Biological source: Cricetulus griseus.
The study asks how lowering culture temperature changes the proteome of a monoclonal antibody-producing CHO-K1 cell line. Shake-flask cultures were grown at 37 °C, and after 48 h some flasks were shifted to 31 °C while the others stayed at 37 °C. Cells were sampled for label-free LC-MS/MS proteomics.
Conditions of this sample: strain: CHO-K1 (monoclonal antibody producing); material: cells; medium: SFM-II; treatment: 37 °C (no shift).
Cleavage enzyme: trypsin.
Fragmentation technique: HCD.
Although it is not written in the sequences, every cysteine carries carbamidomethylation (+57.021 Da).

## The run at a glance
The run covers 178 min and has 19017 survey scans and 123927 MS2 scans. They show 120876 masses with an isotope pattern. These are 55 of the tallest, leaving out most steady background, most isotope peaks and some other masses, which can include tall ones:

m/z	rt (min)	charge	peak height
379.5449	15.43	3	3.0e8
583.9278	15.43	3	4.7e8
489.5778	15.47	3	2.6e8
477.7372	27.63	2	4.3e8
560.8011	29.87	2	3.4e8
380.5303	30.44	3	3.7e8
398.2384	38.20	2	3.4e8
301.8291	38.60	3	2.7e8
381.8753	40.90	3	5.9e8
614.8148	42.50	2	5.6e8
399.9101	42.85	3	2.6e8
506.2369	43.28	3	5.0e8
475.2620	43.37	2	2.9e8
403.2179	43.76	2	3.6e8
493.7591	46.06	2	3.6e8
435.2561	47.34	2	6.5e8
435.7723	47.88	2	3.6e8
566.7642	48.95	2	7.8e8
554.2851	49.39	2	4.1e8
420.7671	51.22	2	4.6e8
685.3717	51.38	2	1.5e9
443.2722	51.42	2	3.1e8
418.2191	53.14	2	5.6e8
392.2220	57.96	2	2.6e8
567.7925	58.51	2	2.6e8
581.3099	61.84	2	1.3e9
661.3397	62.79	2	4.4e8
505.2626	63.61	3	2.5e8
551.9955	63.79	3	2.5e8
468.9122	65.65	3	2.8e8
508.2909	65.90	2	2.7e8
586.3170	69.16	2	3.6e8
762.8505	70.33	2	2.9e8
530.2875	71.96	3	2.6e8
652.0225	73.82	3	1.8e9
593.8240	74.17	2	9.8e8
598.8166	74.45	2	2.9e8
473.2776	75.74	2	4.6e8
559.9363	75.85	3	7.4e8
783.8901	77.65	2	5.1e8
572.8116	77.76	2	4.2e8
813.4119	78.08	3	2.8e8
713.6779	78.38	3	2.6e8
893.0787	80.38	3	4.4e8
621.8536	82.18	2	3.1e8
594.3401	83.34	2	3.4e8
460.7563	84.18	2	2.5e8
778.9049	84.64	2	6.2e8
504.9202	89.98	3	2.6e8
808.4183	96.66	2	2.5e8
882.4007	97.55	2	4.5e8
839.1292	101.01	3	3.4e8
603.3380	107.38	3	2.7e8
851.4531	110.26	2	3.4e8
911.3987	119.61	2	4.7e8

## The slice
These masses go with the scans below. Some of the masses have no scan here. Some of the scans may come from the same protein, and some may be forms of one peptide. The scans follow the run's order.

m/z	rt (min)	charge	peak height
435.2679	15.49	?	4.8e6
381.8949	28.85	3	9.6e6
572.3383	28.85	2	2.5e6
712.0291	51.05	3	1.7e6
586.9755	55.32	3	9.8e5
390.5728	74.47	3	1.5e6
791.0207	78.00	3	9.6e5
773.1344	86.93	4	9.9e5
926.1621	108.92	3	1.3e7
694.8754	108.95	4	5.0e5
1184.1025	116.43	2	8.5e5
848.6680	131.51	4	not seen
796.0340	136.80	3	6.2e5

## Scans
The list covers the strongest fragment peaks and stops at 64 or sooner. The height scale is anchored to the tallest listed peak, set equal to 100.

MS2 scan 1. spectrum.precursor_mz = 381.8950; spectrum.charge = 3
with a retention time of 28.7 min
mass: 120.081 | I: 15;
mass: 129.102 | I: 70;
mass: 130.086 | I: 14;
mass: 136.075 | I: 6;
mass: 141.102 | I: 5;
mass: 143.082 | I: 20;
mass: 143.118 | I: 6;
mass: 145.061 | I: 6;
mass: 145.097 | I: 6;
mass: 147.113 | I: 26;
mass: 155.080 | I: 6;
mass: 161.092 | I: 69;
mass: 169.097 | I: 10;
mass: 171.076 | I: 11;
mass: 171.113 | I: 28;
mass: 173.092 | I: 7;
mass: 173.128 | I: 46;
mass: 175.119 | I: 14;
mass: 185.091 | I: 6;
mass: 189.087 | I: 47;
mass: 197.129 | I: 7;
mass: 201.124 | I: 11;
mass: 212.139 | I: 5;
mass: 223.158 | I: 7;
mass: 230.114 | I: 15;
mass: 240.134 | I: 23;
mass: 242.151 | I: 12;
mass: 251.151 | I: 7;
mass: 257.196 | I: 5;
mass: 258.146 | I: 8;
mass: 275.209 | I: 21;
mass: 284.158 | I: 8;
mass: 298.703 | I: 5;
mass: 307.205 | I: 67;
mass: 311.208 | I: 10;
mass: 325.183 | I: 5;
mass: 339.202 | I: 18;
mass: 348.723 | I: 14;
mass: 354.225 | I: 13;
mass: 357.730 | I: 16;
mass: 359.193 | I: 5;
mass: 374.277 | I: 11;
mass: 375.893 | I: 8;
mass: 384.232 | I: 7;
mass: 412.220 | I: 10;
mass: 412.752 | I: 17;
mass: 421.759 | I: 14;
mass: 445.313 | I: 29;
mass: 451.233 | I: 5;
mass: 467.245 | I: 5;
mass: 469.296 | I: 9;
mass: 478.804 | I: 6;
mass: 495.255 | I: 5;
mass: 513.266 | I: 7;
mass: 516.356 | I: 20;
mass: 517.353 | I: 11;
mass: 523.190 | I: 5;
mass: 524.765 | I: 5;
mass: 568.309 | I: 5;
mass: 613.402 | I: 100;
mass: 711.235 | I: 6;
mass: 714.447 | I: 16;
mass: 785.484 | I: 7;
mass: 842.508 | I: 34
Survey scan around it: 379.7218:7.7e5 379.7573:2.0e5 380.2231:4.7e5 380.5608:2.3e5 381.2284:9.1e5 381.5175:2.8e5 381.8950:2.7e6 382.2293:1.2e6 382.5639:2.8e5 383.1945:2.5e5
Possible peptides:
#1 TSLGATPAAVKK	high
Protein: Macrophage-capping protein (Capg, A0A8C2LBR7)
Fragment annotation:
m/z 613.40: y6
m/z 129.10: y1-H2O
m/z 161.09: a2
m/z 307.21: y6++
m/z 189.09: b2
m/z 173.13: internal SL-CO
m/z 842.51: y9
m/z 445.31: y4
m/z 171.11: internal LG
m/z 147.11: y1
m/z 240.13: internal PAA
m/z 275.21: y2
m/z 516.36: y5
m/z 143.08: internal AA
m/z 339.20: internal PAAV
m/z 412.75: y9-H2O++
m/z 714.45: y7
m/z 357.73: y7++
m/z 230.11: internal GAT
m/z 348.72: y7-H2O++
m/z 421.76: y9++
m/z 130.09: y1-NH3
m/z 242.15: internal LGA
m/z 374.28: y3
m/z 201.12: internal SL
m/z 171.08: b2-H2O
m/z 169.10: internal PA
m/z 412.22: b5-H2O
m/z 469.30: y10-H2O++
m/z 258.15: internal SLG
m/z 284.16: b3-H2O
m/z 375.89: precursor-H2O+++
m/z 223.16: y4++
m/z 173.09: internal AT
m/z 785.48: y8
m/z 513.27: b6-H2O
m/z 143.12: internal LG-CO
m/z 145.10: internal AT-CO
m/z 155.08: internal AT-H2O
m/z 359.19: b4
m/z 141.10: internal PA-CO
m/z 257.20: y2-H2O

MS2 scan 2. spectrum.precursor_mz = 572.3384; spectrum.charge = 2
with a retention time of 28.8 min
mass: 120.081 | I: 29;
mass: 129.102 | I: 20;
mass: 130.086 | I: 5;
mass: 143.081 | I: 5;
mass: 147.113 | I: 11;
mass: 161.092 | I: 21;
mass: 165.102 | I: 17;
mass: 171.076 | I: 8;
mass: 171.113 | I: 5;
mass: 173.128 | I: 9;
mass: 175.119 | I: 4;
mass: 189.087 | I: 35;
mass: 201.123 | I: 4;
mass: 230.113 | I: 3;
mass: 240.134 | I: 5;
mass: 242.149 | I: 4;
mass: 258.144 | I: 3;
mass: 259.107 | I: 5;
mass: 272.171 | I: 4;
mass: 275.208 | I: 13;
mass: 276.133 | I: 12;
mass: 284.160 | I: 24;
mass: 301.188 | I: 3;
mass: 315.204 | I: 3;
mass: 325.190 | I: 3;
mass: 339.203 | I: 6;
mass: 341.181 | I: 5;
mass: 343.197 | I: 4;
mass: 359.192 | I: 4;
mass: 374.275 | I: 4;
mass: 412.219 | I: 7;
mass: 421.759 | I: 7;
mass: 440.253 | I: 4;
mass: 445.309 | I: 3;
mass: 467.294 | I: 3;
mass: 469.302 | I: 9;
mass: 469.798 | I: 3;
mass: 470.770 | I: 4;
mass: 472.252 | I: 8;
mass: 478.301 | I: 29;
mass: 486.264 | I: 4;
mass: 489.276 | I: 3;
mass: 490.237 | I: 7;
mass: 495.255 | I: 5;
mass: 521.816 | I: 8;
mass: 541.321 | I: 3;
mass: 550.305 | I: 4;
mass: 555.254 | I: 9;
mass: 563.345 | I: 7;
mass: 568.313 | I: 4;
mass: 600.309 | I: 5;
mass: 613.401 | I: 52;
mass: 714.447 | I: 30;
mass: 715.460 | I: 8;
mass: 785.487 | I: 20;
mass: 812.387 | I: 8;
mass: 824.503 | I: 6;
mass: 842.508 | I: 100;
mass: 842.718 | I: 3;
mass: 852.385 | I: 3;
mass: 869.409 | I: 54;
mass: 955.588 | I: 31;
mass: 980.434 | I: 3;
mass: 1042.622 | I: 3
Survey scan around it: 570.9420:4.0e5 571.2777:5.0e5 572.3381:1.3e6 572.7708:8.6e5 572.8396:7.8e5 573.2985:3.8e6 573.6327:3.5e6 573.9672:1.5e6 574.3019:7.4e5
The same neutral mass as scan 1, in a different charge state and at about the same time. Recurring here: scan 1's y2, y3, y4, y6, y7, y8, y9 and y9++.
Possible peptides:
#1 TSLGATPAAVKK	high
Protein: Macrophage-capping protein (Capg, A0A8C2LBR7)
Fragment annotation:
m/z 842.51: y9
m/z 613.40: y6
m/z 189.09: b2
m/z 955.59: y10
m/z 714.45: y7
m/z 478.30: y10++
m/z 284.16: b3-H2O
m/z 161.09: a2
m/z 129.10: y1-H2O
m/z 785.49: y8
m/z 275.21: y2
m/z 147.11: y1
m/z 173.13: internal SL-CO
m/z 171.08: b2-H2O
m/z 521.82: y11++
m/z 421.76: y9++
m/z 412.22: b5-H2O
m/z 824.50: y9-H2O
m/z 339.20: internal PAAV
m/z 143.08: internal AA
m/z 240.13: internal PAA
m/z 130.09: y1-NH3
m/z 171.11: internal LG
m/z 341.18: b4-H2O
m/z 359.19: b4
m/z 201.12: internal SL
m/z 343.20: internal LGAT
m/z 374.28: y3
m/z 242.15: internal LGA
m/z 258.14: internal SLG
m/z 445.31: y4
m/z 467.29: internal PAAVK
m/z 230.11: internal GAT
m/z 1042.62: y11
Probably mixed in: FQGPDNGQGPK [z=2] - b2 276.13, y3 301.19, y5 486.26, y6 600.31, y8 812.39, y9 869.41

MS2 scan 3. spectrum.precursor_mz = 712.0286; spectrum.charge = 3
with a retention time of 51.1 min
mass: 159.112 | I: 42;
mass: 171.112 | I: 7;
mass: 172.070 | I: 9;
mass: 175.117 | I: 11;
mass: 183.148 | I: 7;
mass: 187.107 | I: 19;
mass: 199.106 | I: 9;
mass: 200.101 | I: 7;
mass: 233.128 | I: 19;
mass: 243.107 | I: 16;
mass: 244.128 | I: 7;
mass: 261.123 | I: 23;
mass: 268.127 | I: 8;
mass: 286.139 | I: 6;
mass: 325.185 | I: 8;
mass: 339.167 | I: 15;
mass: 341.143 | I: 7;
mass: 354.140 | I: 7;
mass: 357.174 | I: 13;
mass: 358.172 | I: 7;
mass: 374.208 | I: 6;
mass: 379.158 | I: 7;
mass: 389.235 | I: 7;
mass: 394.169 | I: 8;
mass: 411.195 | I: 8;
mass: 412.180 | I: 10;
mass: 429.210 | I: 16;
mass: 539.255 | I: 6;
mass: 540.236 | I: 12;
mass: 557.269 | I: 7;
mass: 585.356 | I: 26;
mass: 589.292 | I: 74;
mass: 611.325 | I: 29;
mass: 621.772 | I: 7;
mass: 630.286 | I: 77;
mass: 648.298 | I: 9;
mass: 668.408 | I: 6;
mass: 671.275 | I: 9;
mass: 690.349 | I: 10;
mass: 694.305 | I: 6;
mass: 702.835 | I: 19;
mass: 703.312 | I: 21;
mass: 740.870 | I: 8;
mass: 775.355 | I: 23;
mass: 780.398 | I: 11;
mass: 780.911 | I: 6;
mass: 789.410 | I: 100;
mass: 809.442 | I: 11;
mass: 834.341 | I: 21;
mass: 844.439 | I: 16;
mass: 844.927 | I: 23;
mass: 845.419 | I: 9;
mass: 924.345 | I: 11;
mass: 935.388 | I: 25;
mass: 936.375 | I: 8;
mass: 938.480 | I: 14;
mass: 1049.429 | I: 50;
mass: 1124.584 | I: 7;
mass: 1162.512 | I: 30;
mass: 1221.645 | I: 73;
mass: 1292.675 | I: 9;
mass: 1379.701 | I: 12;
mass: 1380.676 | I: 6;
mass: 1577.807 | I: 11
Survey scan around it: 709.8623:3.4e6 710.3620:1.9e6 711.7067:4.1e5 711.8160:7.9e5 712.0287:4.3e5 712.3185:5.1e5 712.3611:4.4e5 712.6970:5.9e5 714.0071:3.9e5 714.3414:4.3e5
Possible peptides:
#1 SVGNAQPTSAPSVESHPVLEK	high
Protein: YTH domain-containing family protein (Ythdf1, A0A8C2QJ66)
Fragment annotation:
m/z 789.41: y15++
m/z 1221.65: y11
m/z 159.11: a2
m/z 611.33: y11++
m/z 585.36: y5
m/z 775.36: b16++
m/z 844.93: y16-NH3++
m/z 187.11: b2
m/z 844.44: y16-H2O++
m/z 243.11: internal GNA
m/z 429.21: b5
m/z 938.48: y8
m/z 357.17: internal PTSA
m/z 1379.70: y13
m/z 540.24: b6-NH3
m/z 1577.81: y15
m/z 809.44: y7
m/z 780.40: y15-H2O++
m/z 412.18: b5-NH3
m/z 690.35: y13++
m/z 172.07: internal GN
m/z 199.11: internal PT
m/z 1292.68: y12
m/z 740.87: y14++
m/z 268.13: internal PTS-H2O
m/z 411.20: b5-H2O
m/z 1124.58: y10
m/z 389.24: y3
m/z 358.17: b4
m/z 354.14: internal ESH
m/z 557.27: b6
m/z 341.14: b4-NH3
m/z 244.13: b3
m/z 171.11: internal PT-CO
m/z 200.10: internal AQ
m/z 780.91: y15-NH3++
m/z 539.26: b6-H2O
m/z 286.14: internal PTS

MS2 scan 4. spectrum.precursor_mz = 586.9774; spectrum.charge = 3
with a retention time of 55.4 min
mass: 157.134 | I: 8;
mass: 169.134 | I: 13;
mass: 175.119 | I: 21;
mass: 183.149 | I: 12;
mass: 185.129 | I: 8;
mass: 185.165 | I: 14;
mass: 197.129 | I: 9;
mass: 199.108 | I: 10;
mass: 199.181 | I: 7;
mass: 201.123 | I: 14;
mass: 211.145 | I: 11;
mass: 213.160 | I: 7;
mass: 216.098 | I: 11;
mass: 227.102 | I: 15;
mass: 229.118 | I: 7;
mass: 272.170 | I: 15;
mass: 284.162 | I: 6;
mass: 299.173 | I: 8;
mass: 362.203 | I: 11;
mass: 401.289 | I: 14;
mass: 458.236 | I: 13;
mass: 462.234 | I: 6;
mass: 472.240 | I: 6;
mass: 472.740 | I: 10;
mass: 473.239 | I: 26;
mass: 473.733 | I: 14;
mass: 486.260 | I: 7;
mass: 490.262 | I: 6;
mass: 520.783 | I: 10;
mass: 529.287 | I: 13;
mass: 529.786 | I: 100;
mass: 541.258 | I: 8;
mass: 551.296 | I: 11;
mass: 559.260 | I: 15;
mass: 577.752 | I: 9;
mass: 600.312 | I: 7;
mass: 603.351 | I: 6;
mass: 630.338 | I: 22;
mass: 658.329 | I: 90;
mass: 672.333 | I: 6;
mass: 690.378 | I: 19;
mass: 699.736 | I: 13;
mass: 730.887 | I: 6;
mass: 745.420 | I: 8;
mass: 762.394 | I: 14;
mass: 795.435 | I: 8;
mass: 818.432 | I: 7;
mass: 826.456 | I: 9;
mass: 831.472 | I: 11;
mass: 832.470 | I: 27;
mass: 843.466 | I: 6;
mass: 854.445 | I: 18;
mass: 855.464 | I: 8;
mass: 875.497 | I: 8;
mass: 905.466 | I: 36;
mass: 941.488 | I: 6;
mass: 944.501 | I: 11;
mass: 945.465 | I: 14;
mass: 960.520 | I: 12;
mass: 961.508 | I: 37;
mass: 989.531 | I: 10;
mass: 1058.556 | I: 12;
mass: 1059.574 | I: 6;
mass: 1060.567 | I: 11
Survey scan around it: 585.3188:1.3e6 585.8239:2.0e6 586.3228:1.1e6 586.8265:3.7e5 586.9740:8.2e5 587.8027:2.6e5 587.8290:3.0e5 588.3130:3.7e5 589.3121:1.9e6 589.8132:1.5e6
Possible peptides:
#1 RWESVPVSQSLQTNK	high
Protein: Vacuolar protein-sorting-associated protein 36 (H671_1g2833, A0A061IPK7)
Fragment annotation:
m/z 658.33: b5
m/z 905.47: y8
m/z 473.24: y4-NH3
m/z 630.34: a5
m/z 690.38: y6
m/z 854.45: b7
m/z 559.26: b4
m/z 551.30: y10++
m/z 362.20: y3
m/z 826.46: a7
m/z 541.26: b4-H2O
m/z 818.43: y7
m/z 284.16: internal SVP
m/z 941.49: b8
m/z 603.35: y5
m/z 490.26: y4
m/z 462.23: b8-H2O++

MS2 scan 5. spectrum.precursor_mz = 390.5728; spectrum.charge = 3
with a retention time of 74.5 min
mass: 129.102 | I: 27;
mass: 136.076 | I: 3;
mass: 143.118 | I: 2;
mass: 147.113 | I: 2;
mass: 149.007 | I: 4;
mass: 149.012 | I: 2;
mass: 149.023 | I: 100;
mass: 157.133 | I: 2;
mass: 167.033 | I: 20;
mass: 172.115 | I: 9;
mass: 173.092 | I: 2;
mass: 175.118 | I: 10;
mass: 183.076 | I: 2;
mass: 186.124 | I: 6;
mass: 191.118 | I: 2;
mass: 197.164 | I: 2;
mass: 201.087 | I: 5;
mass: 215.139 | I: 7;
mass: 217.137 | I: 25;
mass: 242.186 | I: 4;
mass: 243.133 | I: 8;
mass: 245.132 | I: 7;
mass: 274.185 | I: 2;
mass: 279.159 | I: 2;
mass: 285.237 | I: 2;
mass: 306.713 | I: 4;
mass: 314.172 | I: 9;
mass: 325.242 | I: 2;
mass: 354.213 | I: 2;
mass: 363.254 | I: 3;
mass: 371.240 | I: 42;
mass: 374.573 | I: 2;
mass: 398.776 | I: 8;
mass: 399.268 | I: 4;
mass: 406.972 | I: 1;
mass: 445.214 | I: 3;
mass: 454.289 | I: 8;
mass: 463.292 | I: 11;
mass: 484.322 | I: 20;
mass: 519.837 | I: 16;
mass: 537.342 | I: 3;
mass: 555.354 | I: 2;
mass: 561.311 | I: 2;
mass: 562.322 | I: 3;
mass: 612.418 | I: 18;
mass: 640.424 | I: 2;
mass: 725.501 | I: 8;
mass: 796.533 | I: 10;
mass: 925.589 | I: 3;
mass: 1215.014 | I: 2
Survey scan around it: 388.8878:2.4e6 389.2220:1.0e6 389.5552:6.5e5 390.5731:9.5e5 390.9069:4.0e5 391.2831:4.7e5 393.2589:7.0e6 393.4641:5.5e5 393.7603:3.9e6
Possible peptides:
#1 MLEALKLPVR	high
Protein: Vacuolar protein-sorting-associated protein 36 (H671_1g2833, A0A061IPK7)
Fragment annotation:
m/z 371.24: y3
m/z 217.14: a2
m/z 484.32: y4
m/z 612.42: y5
m/z 519.84: y9++
m/z 463.29: y8++
m/z 175.12: y1
m/z 796.53: y7
m/z 314.17: internal LEA
m/z 398.78: y7++
m/z 454.29: y8-H2O++
m/z 243.13: internal LE
m/z 725.50: y6
m/z 215.14: internal LE-CO
m/z 245.13: b2
m/z 186.12: y3++
m/z 201.09: internal EA
m/z 306.71: y5++
m/z 242.19: internal LK
m/z 363.25: y6++
m/z 445.21: b4
m/z 925.59: y8
m/z 173.09: internal EA-CO
m/z 354.21: y3-NH3
m/z 183.08: internal EA-H2O
m/z 274.19: y2

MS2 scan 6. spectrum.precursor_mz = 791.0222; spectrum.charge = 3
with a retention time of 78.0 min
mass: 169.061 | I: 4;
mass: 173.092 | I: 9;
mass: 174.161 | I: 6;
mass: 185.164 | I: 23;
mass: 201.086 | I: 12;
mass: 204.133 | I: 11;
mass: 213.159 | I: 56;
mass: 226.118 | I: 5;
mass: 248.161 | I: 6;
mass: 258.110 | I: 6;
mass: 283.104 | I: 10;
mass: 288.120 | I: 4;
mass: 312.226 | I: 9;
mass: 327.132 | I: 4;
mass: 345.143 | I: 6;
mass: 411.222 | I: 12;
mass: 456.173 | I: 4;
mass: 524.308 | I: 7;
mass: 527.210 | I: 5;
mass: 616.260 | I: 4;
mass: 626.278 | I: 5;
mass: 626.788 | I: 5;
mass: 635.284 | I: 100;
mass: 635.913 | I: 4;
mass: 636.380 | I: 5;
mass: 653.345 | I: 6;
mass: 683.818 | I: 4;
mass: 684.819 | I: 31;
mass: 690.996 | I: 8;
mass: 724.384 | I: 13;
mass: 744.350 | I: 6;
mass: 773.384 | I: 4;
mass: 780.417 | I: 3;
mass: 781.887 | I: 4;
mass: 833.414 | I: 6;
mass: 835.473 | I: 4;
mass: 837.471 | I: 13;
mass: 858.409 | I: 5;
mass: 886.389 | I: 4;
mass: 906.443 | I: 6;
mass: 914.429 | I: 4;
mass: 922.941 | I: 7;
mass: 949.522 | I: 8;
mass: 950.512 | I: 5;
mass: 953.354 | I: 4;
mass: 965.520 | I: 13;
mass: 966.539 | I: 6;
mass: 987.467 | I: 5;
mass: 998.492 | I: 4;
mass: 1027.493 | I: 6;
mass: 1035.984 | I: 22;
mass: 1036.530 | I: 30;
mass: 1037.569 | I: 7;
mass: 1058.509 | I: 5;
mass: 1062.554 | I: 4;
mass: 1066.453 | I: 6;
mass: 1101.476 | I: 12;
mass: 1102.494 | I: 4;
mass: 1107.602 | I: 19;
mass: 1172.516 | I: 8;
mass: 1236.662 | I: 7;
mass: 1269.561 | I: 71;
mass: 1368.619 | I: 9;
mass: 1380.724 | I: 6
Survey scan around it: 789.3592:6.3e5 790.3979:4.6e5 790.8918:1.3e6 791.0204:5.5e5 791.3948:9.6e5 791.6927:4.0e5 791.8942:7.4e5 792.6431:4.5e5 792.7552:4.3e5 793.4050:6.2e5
Possible peptides:
#1 EGNPEEDLTADQTNAQAAALYK, carrying a sodium ion in place of a proton (+21.982 Da) at an undetermined site	low
Protein: Macrophage-capping protein (Capg, A0A8C2LBR7), if the peptide is right
Fragment annotation:
m/z 684.82: y13-H2O++
m/z 1035.98: y19++
m/z 283.10: b3-H2O
m/z 949.52: y9
m/z 691.00: y19+++
m/z 922.94: y17++
m/z 744.35: y14++
m/z 1027.49: y19-NH3++
m/z 636.38: y6
m/z 858.41: y16++
m/z 527.21: b5
m/z 987.47: y18++
m/z 835.47: y8
m/z 169.06: b2-H2O
m/z 914.43: y17-NH3++

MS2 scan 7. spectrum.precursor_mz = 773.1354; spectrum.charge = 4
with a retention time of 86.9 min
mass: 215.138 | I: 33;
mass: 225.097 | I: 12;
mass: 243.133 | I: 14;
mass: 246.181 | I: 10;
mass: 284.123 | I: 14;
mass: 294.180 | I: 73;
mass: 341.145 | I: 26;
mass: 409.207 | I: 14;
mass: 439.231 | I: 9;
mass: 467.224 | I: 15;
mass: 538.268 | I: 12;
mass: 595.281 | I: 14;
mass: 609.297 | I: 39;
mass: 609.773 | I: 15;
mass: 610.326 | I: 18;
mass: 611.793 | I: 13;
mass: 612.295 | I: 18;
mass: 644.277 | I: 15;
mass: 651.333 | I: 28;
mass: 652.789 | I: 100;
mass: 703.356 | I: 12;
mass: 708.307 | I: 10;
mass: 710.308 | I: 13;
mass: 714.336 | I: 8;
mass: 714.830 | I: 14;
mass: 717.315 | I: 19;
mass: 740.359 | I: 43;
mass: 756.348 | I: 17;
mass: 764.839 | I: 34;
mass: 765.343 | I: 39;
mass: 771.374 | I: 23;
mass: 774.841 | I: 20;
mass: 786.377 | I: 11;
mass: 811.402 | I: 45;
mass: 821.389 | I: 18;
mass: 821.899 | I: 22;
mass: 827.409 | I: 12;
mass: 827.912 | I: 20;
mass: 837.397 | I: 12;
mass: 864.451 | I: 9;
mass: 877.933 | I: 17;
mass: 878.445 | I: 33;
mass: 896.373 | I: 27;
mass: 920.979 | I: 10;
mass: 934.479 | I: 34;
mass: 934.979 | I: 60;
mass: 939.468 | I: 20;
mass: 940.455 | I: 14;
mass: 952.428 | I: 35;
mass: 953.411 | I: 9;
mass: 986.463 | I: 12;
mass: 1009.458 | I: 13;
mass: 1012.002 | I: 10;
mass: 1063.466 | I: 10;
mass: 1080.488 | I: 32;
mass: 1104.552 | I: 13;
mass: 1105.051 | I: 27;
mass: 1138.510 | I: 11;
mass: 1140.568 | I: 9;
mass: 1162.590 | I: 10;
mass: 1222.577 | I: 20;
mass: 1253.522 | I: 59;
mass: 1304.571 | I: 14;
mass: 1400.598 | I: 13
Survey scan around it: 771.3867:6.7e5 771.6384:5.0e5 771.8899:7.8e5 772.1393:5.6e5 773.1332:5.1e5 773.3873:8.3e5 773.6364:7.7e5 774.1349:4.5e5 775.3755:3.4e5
Possible peptides:
#1 TITSQDDKPLNYGHALLPGEGAAMAEYVK	fairly high
Protein: NF-kappa-B-activating protein isoform X2 (Nkap, A0A3L7H665)
Fragment annotation:
m/z 934.98: b17++ isotope
m/z 811.40: y7
m/z 740.36: y6
m/z 934.48: b17++
m/z 215.14: b2
m/z 1105.05: b21++ isotope
m/z 1222.58: y12
m/z 939.47: y9
m/z 612.30: y12++ isotope
m/z 821.39: b15++
m/z 877.93: b16++
m/z 1104.55: b21++
m/z 611.79: y12++
m/z 986.46: b9
m/z 246.18: y2

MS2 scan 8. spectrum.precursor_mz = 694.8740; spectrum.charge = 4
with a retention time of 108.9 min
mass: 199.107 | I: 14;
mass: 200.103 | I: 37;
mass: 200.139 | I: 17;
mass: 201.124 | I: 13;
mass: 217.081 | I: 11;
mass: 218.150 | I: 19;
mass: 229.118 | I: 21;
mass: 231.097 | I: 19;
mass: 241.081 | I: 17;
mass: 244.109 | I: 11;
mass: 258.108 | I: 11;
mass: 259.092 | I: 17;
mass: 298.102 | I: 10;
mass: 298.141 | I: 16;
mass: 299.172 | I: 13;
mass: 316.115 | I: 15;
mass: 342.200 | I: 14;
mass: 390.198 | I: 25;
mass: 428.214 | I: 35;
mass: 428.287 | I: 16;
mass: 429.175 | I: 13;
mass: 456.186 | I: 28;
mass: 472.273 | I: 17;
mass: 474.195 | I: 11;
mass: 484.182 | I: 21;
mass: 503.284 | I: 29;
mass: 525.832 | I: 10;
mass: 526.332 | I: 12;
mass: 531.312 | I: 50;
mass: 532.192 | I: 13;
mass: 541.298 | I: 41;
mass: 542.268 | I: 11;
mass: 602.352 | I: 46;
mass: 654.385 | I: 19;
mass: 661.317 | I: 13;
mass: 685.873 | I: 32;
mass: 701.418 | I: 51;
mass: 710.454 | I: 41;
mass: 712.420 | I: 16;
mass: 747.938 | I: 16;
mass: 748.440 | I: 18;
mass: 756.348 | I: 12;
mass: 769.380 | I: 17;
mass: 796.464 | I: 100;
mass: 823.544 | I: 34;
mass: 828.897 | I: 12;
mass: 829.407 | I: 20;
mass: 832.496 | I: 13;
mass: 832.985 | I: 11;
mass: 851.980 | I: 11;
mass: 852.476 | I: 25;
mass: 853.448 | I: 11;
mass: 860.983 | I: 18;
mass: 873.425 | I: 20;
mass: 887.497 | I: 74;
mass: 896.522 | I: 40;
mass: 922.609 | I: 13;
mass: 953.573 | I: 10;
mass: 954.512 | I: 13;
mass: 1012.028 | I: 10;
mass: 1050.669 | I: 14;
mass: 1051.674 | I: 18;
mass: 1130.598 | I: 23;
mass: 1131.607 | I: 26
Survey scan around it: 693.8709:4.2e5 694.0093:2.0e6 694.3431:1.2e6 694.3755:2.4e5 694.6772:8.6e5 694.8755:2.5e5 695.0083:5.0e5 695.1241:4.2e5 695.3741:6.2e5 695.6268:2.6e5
Possible peptides:
#1 AQVEIITDGEEPAEMIQVLGPKPALK	high
Protein: Macrophage-capping protein (Capg, A0A8C2LBR7)
Fragment annotation:
m/z 796.46: y15++
m/z 531.31: y15+++
m/z 541.30: b5
m/z 710.45: y7
m/z 200.10: b2
m/z 428.21: b4
m/z 823.54: y8
m/z 852.48: y16-NH3++
m/z 654.39: b6
m/z 860.98: y16++
m/z 1051.67: y10 isotope
m/z 748.44: y14++ isotope
m/z 428.29: y4
m/z 298.14: internal EPA
m/z 747.94: y14++
m/z 712.42: y13++
m/z 1050.67: y10
m/z 342.20: internal VEI
m/z 299.17: b3
m/z 922.61: y9
m/z 526.33: y10++ isotope
m/z 851.98: y16-H2O++
m/z 525.83: y10++
Probably mixed in: EEGWWVVIGDAK [z=2] - y2 218.15, b2 259.09, b3 316.12, y4 390.20, y5 503.28, y6 602.35, y7 701.42, y8 887.50, y10 1130.60

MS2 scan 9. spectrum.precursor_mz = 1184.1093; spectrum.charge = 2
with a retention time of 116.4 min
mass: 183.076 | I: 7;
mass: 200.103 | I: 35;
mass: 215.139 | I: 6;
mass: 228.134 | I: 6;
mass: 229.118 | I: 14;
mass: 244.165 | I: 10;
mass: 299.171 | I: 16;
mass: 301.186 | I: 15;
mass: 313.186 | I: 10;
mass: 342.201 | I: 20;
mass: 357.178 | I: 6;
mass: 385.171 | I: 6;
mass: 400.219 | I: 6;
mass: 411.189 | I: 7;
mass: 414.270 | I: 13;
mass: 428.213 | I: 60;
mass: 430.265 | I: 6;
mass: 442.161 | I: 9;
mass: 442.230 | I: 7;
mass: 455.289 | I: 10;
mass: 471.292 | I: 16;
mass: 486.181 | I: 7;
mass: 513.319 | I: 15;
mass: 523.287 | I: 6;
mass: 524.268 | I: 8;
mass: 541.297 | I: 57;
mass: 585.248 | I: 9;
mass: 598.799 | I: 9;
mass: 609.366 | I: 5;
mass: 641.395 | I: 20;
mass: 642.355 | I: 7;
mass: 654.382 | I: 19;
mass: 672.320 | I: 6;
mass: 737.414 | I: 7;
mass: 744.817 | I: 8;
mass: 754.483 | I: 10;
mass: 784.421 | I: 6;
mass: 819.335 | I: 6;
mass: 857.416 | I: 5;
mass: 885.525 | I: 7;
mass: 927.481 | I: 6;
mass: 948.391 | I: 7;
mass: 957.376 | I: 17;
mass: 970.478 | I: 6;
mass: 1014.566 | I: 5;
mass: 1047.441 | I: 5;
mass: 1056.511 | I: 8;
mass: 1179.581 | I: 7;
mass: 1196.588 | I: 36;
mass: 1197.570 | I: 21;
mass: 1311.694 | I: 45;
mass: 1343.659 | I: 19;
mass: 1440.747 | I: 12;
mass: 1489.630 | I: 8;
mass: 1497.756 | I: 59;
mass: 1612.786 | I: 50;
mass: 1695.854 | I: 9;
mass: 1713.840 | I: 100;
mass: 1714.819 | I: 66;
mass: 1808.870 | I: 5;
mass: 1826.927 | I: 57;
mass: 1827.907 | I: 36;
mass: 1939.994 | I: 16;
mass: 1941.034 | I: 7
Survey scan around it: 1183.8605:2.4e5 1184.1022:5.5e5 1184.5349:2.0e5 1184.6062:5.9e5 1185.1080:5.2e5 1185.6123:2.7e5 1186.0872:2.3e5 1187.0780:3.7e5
Against scan 8, this peptide measures about 409.26 Da lighter. Recurring here: scan 8's b2, b3, b4, b5 and b6. Moved by the same mass: that scan's y7 to 301.19 (y3 here), y8 to 414.27 (y4 here), y10 to 641.40 (y6 here).
Possible peptides:
#1 AQVEIITDGEEPAEMIQVLGPK	high
Protein: Macrophage-capping protein (Capg, A0A8C2LBR7)
Fragment annotation:
m/z 1713.84: y16
m/z 428.21: b4
m/z 1497.76: y14
m/z 541.30: b5
m/z 1826.93: y17
m/z 1612.79: y15
m/z 1311.69: y12
m/z 200.10: b2
m/z 641.40: y6
m/z 342.20: internal VEI
m/z 654.38: b6
m/z 1939.99: y18
m/z 299.17: b3
m/z 301.19: y3
m/z 229.12: internal VE
m/z 414.27: y4
m/z 1440.75: y13
m/z 244.17: y2
m/z 754.48: y7
m/z 455.29: internal VEII
m/z 1056.51: b10
m/z 524.27: b5-NH3
m/z 885.53: y8
m/z 183.08: b2-NH3
m/z 737.41: b7-H2O
m/z 411.19: b4-NH3
m/z 927.48: b9
m/z 400.22: a4
m/z 357.18: internal QVE
m/z 215.14: internal IT
m/z 228.13: internal QV
m/z 523.29: b5-H2O
m/z 1014.57: y9
m/z 857.42: y16++

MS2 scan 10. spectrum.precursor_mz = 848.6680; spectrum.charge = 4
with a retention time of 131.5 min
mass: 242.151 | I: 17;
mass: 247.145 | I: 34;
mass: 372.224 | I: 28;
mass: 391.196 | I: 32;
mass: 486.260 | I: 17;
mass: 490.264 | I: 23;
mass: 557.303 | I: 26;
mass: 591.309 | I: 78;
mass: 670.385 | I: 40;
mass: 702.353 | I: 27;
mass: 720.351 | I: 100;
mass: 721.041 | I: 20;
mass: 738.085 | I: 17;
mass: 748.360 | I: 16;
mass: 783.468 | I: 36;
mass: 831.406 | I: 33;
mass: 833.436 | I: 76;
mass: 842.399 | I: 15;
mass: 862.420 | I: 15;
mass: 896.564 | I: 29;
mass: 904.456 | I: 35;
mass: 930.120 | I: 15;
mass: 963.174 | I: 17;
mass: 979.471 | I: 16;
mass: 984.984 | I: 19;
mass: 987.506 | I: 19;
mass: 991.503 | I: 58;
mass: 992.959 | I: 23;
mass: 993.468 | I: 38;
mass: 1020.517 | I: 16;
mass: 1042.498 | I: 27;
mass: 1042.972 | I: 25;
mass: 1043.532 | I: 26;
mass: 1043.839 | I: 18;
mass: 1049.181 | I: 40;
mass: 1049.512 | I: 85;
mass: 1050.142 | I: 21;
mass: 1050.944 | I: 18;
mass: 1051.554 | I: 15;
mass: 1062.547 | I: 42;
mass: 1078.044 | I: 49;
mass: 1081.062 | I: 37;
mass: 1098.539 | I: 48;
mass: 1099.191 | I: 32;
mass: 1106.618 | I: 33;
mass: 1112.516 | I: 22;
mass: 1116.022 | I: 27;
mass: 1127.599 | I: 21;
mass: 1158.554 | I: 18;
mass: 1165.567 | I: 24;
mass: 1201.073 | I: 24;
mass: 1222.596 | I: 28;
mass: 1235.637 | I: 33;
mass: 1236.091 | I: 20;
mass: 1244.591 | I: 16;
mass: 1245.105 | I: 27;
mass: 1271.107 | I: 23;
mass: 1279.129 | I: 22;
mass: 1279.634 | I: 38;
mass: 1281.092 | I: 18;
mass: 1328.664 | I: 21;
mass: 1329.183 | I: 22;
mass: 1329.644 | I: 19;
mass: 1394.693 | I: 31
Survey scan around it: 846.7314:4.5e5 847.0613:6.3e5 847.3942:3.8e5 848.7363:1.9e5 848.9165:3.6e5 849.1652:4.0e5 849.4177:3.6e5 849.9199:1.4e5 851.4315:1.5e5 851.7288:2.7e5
Possible peptides:
#1 VFDSGVMVIELQTHREEEMVASALETVSER	fairly high
Protein: Vacuolar protein-sorting-associated protein 36 (H671_1g2833, A0A061IPK7)
Fragment annotation:
m/z 720.35: y6
m/z 1049.51: y28+++ isotope
m/z 591.31: y5
m/z 833.44: y7
m/z 991.50: y9
m/z 1062.55: y10
m/z 1049.18: y28+++
m/z 1279.63: y22++ isotope
m/z 904.46: y8
m/z 247.15: b2
m/z 391.20: y3
m/z 1222.60: y21++
m/z 1116.02: b19++
m/z 702.35: y6-H2O
m/z 1201.07: b21++
m/z 1165.57: b20++
m/z 1271.11: b23-H2O++
m/z 490.26: y4
m/z 1279.13: y22++
m/z 1328.66: y23++
m/z 1236.09: b22-NH3++
m/z 1244.59: b22++

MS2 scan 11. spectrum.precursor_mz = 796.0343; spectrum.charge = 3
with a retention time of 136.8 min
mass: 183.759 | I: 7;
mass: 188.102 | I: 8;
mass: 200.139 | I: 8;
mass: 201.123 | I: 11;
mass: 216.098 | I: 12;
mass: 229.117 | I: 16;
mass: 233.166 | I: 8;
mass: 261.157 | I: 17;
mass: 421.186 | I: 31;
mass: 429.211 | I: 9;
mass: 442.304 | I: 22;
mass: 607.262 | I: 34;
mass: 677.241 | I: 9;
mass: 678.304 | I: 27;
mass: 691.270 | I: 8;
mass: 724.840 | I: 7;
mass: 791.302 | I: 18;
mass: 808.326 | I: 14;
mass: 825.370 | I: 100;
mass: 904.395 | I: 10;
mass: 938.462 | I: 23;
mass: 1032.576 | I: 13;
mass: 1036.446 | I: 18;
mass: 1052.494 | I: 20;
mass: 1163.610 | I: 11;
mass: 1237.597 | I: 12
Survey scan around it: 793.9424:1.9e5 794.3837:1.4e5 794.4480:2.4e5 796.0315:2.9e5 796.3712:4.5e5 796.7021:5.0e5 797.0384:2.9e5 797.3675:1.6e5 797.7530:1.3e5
Possible peptides:
#1 NTGDCFILDLGQNIFAWCGGK	high
Protein: Macrophage-capping protein (Capg, A0A8C2LBR7)
Fragment annotation:
m/z 825.37: y7
m/z 607.26: y5
m/z 421.19: y4
m/z 678.30: y6
m/z 938.46: y8
m/z 1052.49: y9
m/z 791.30: b7-NH3
m/z 1036.45: b9
m/z 261.16: y3
m/z 229.12: internal LD
m/z 808.33: b7
m/z 1237.60: y11
m/z 216.10: b2
m/z 201.12: internal LD-CO
m/z 904.40: b8-NH3
m/z 677.24: b6-H2O
m/z 188.10: a2
m/z 724.84: y13-NH3++

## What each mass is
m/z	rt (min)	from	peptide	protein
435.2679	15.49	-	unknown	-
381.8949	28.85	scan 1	TSLGATPAAVKK	Capg
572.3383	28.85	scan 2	TSLGATPAAVKK	Capg
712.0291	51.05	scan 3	SVGNAQPTSAPSVESHPVLEK	Ythdf1
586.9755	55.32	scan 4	RWESVPVSQSLQTNK	Vacuolar protein-sorting-associated protein 36 (A0A061IPK7)
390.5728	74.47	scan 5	MLEALKLPVR	Vacuolar protein-sorting-associated protein 36 (A0A061IPK7)
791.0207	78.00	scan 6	EGNPEEDLTADQTNAQAAALYK, carrying a sodium ion in place of a proton (+21.982 Da) at an undetermined site (only a guess)	Capg, if the peptide is right
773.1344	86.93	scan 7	TITSQDDKPLNYGHALLPGEGAAMAEYVK	Nkap
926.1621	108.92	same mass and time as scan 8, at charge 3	AQVEIITDGEEPAEMIQVLGPKPALK	Capg
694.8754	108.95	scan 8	AQVEIITDGEEPAEMIQVLGPKPALK	Capg
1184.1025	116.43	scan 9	AQVEIITDGEEPAEMIQVLGPK	Capg
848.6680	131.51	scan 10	VFDSGVMVIELQTHREEEMVASALETVSER	Vacuolar protein-sorting-associated protein 36 (A0A061IPK7)
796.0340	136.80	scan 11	NTGDCFILDLGQNIFAWCGGK	Capg

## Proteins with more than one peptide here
- Scans 1, 2, 8, 9 and 11: 4 peptides of Macrophage-capping protein (Capg, A0A8C2LBR7). These scans cover residues 128-139, 162-182 and 207-232 of its 349 residues. Scan 6 may belong here too.
- Scans 4, 5 and 10: 3 peptides of Vacuolar protein-sorting-associated protein 36 (H671_1g2833, A0A061IPK7). These scans cover residues 144-158, 307-316 and 319-348 of its 400 residues.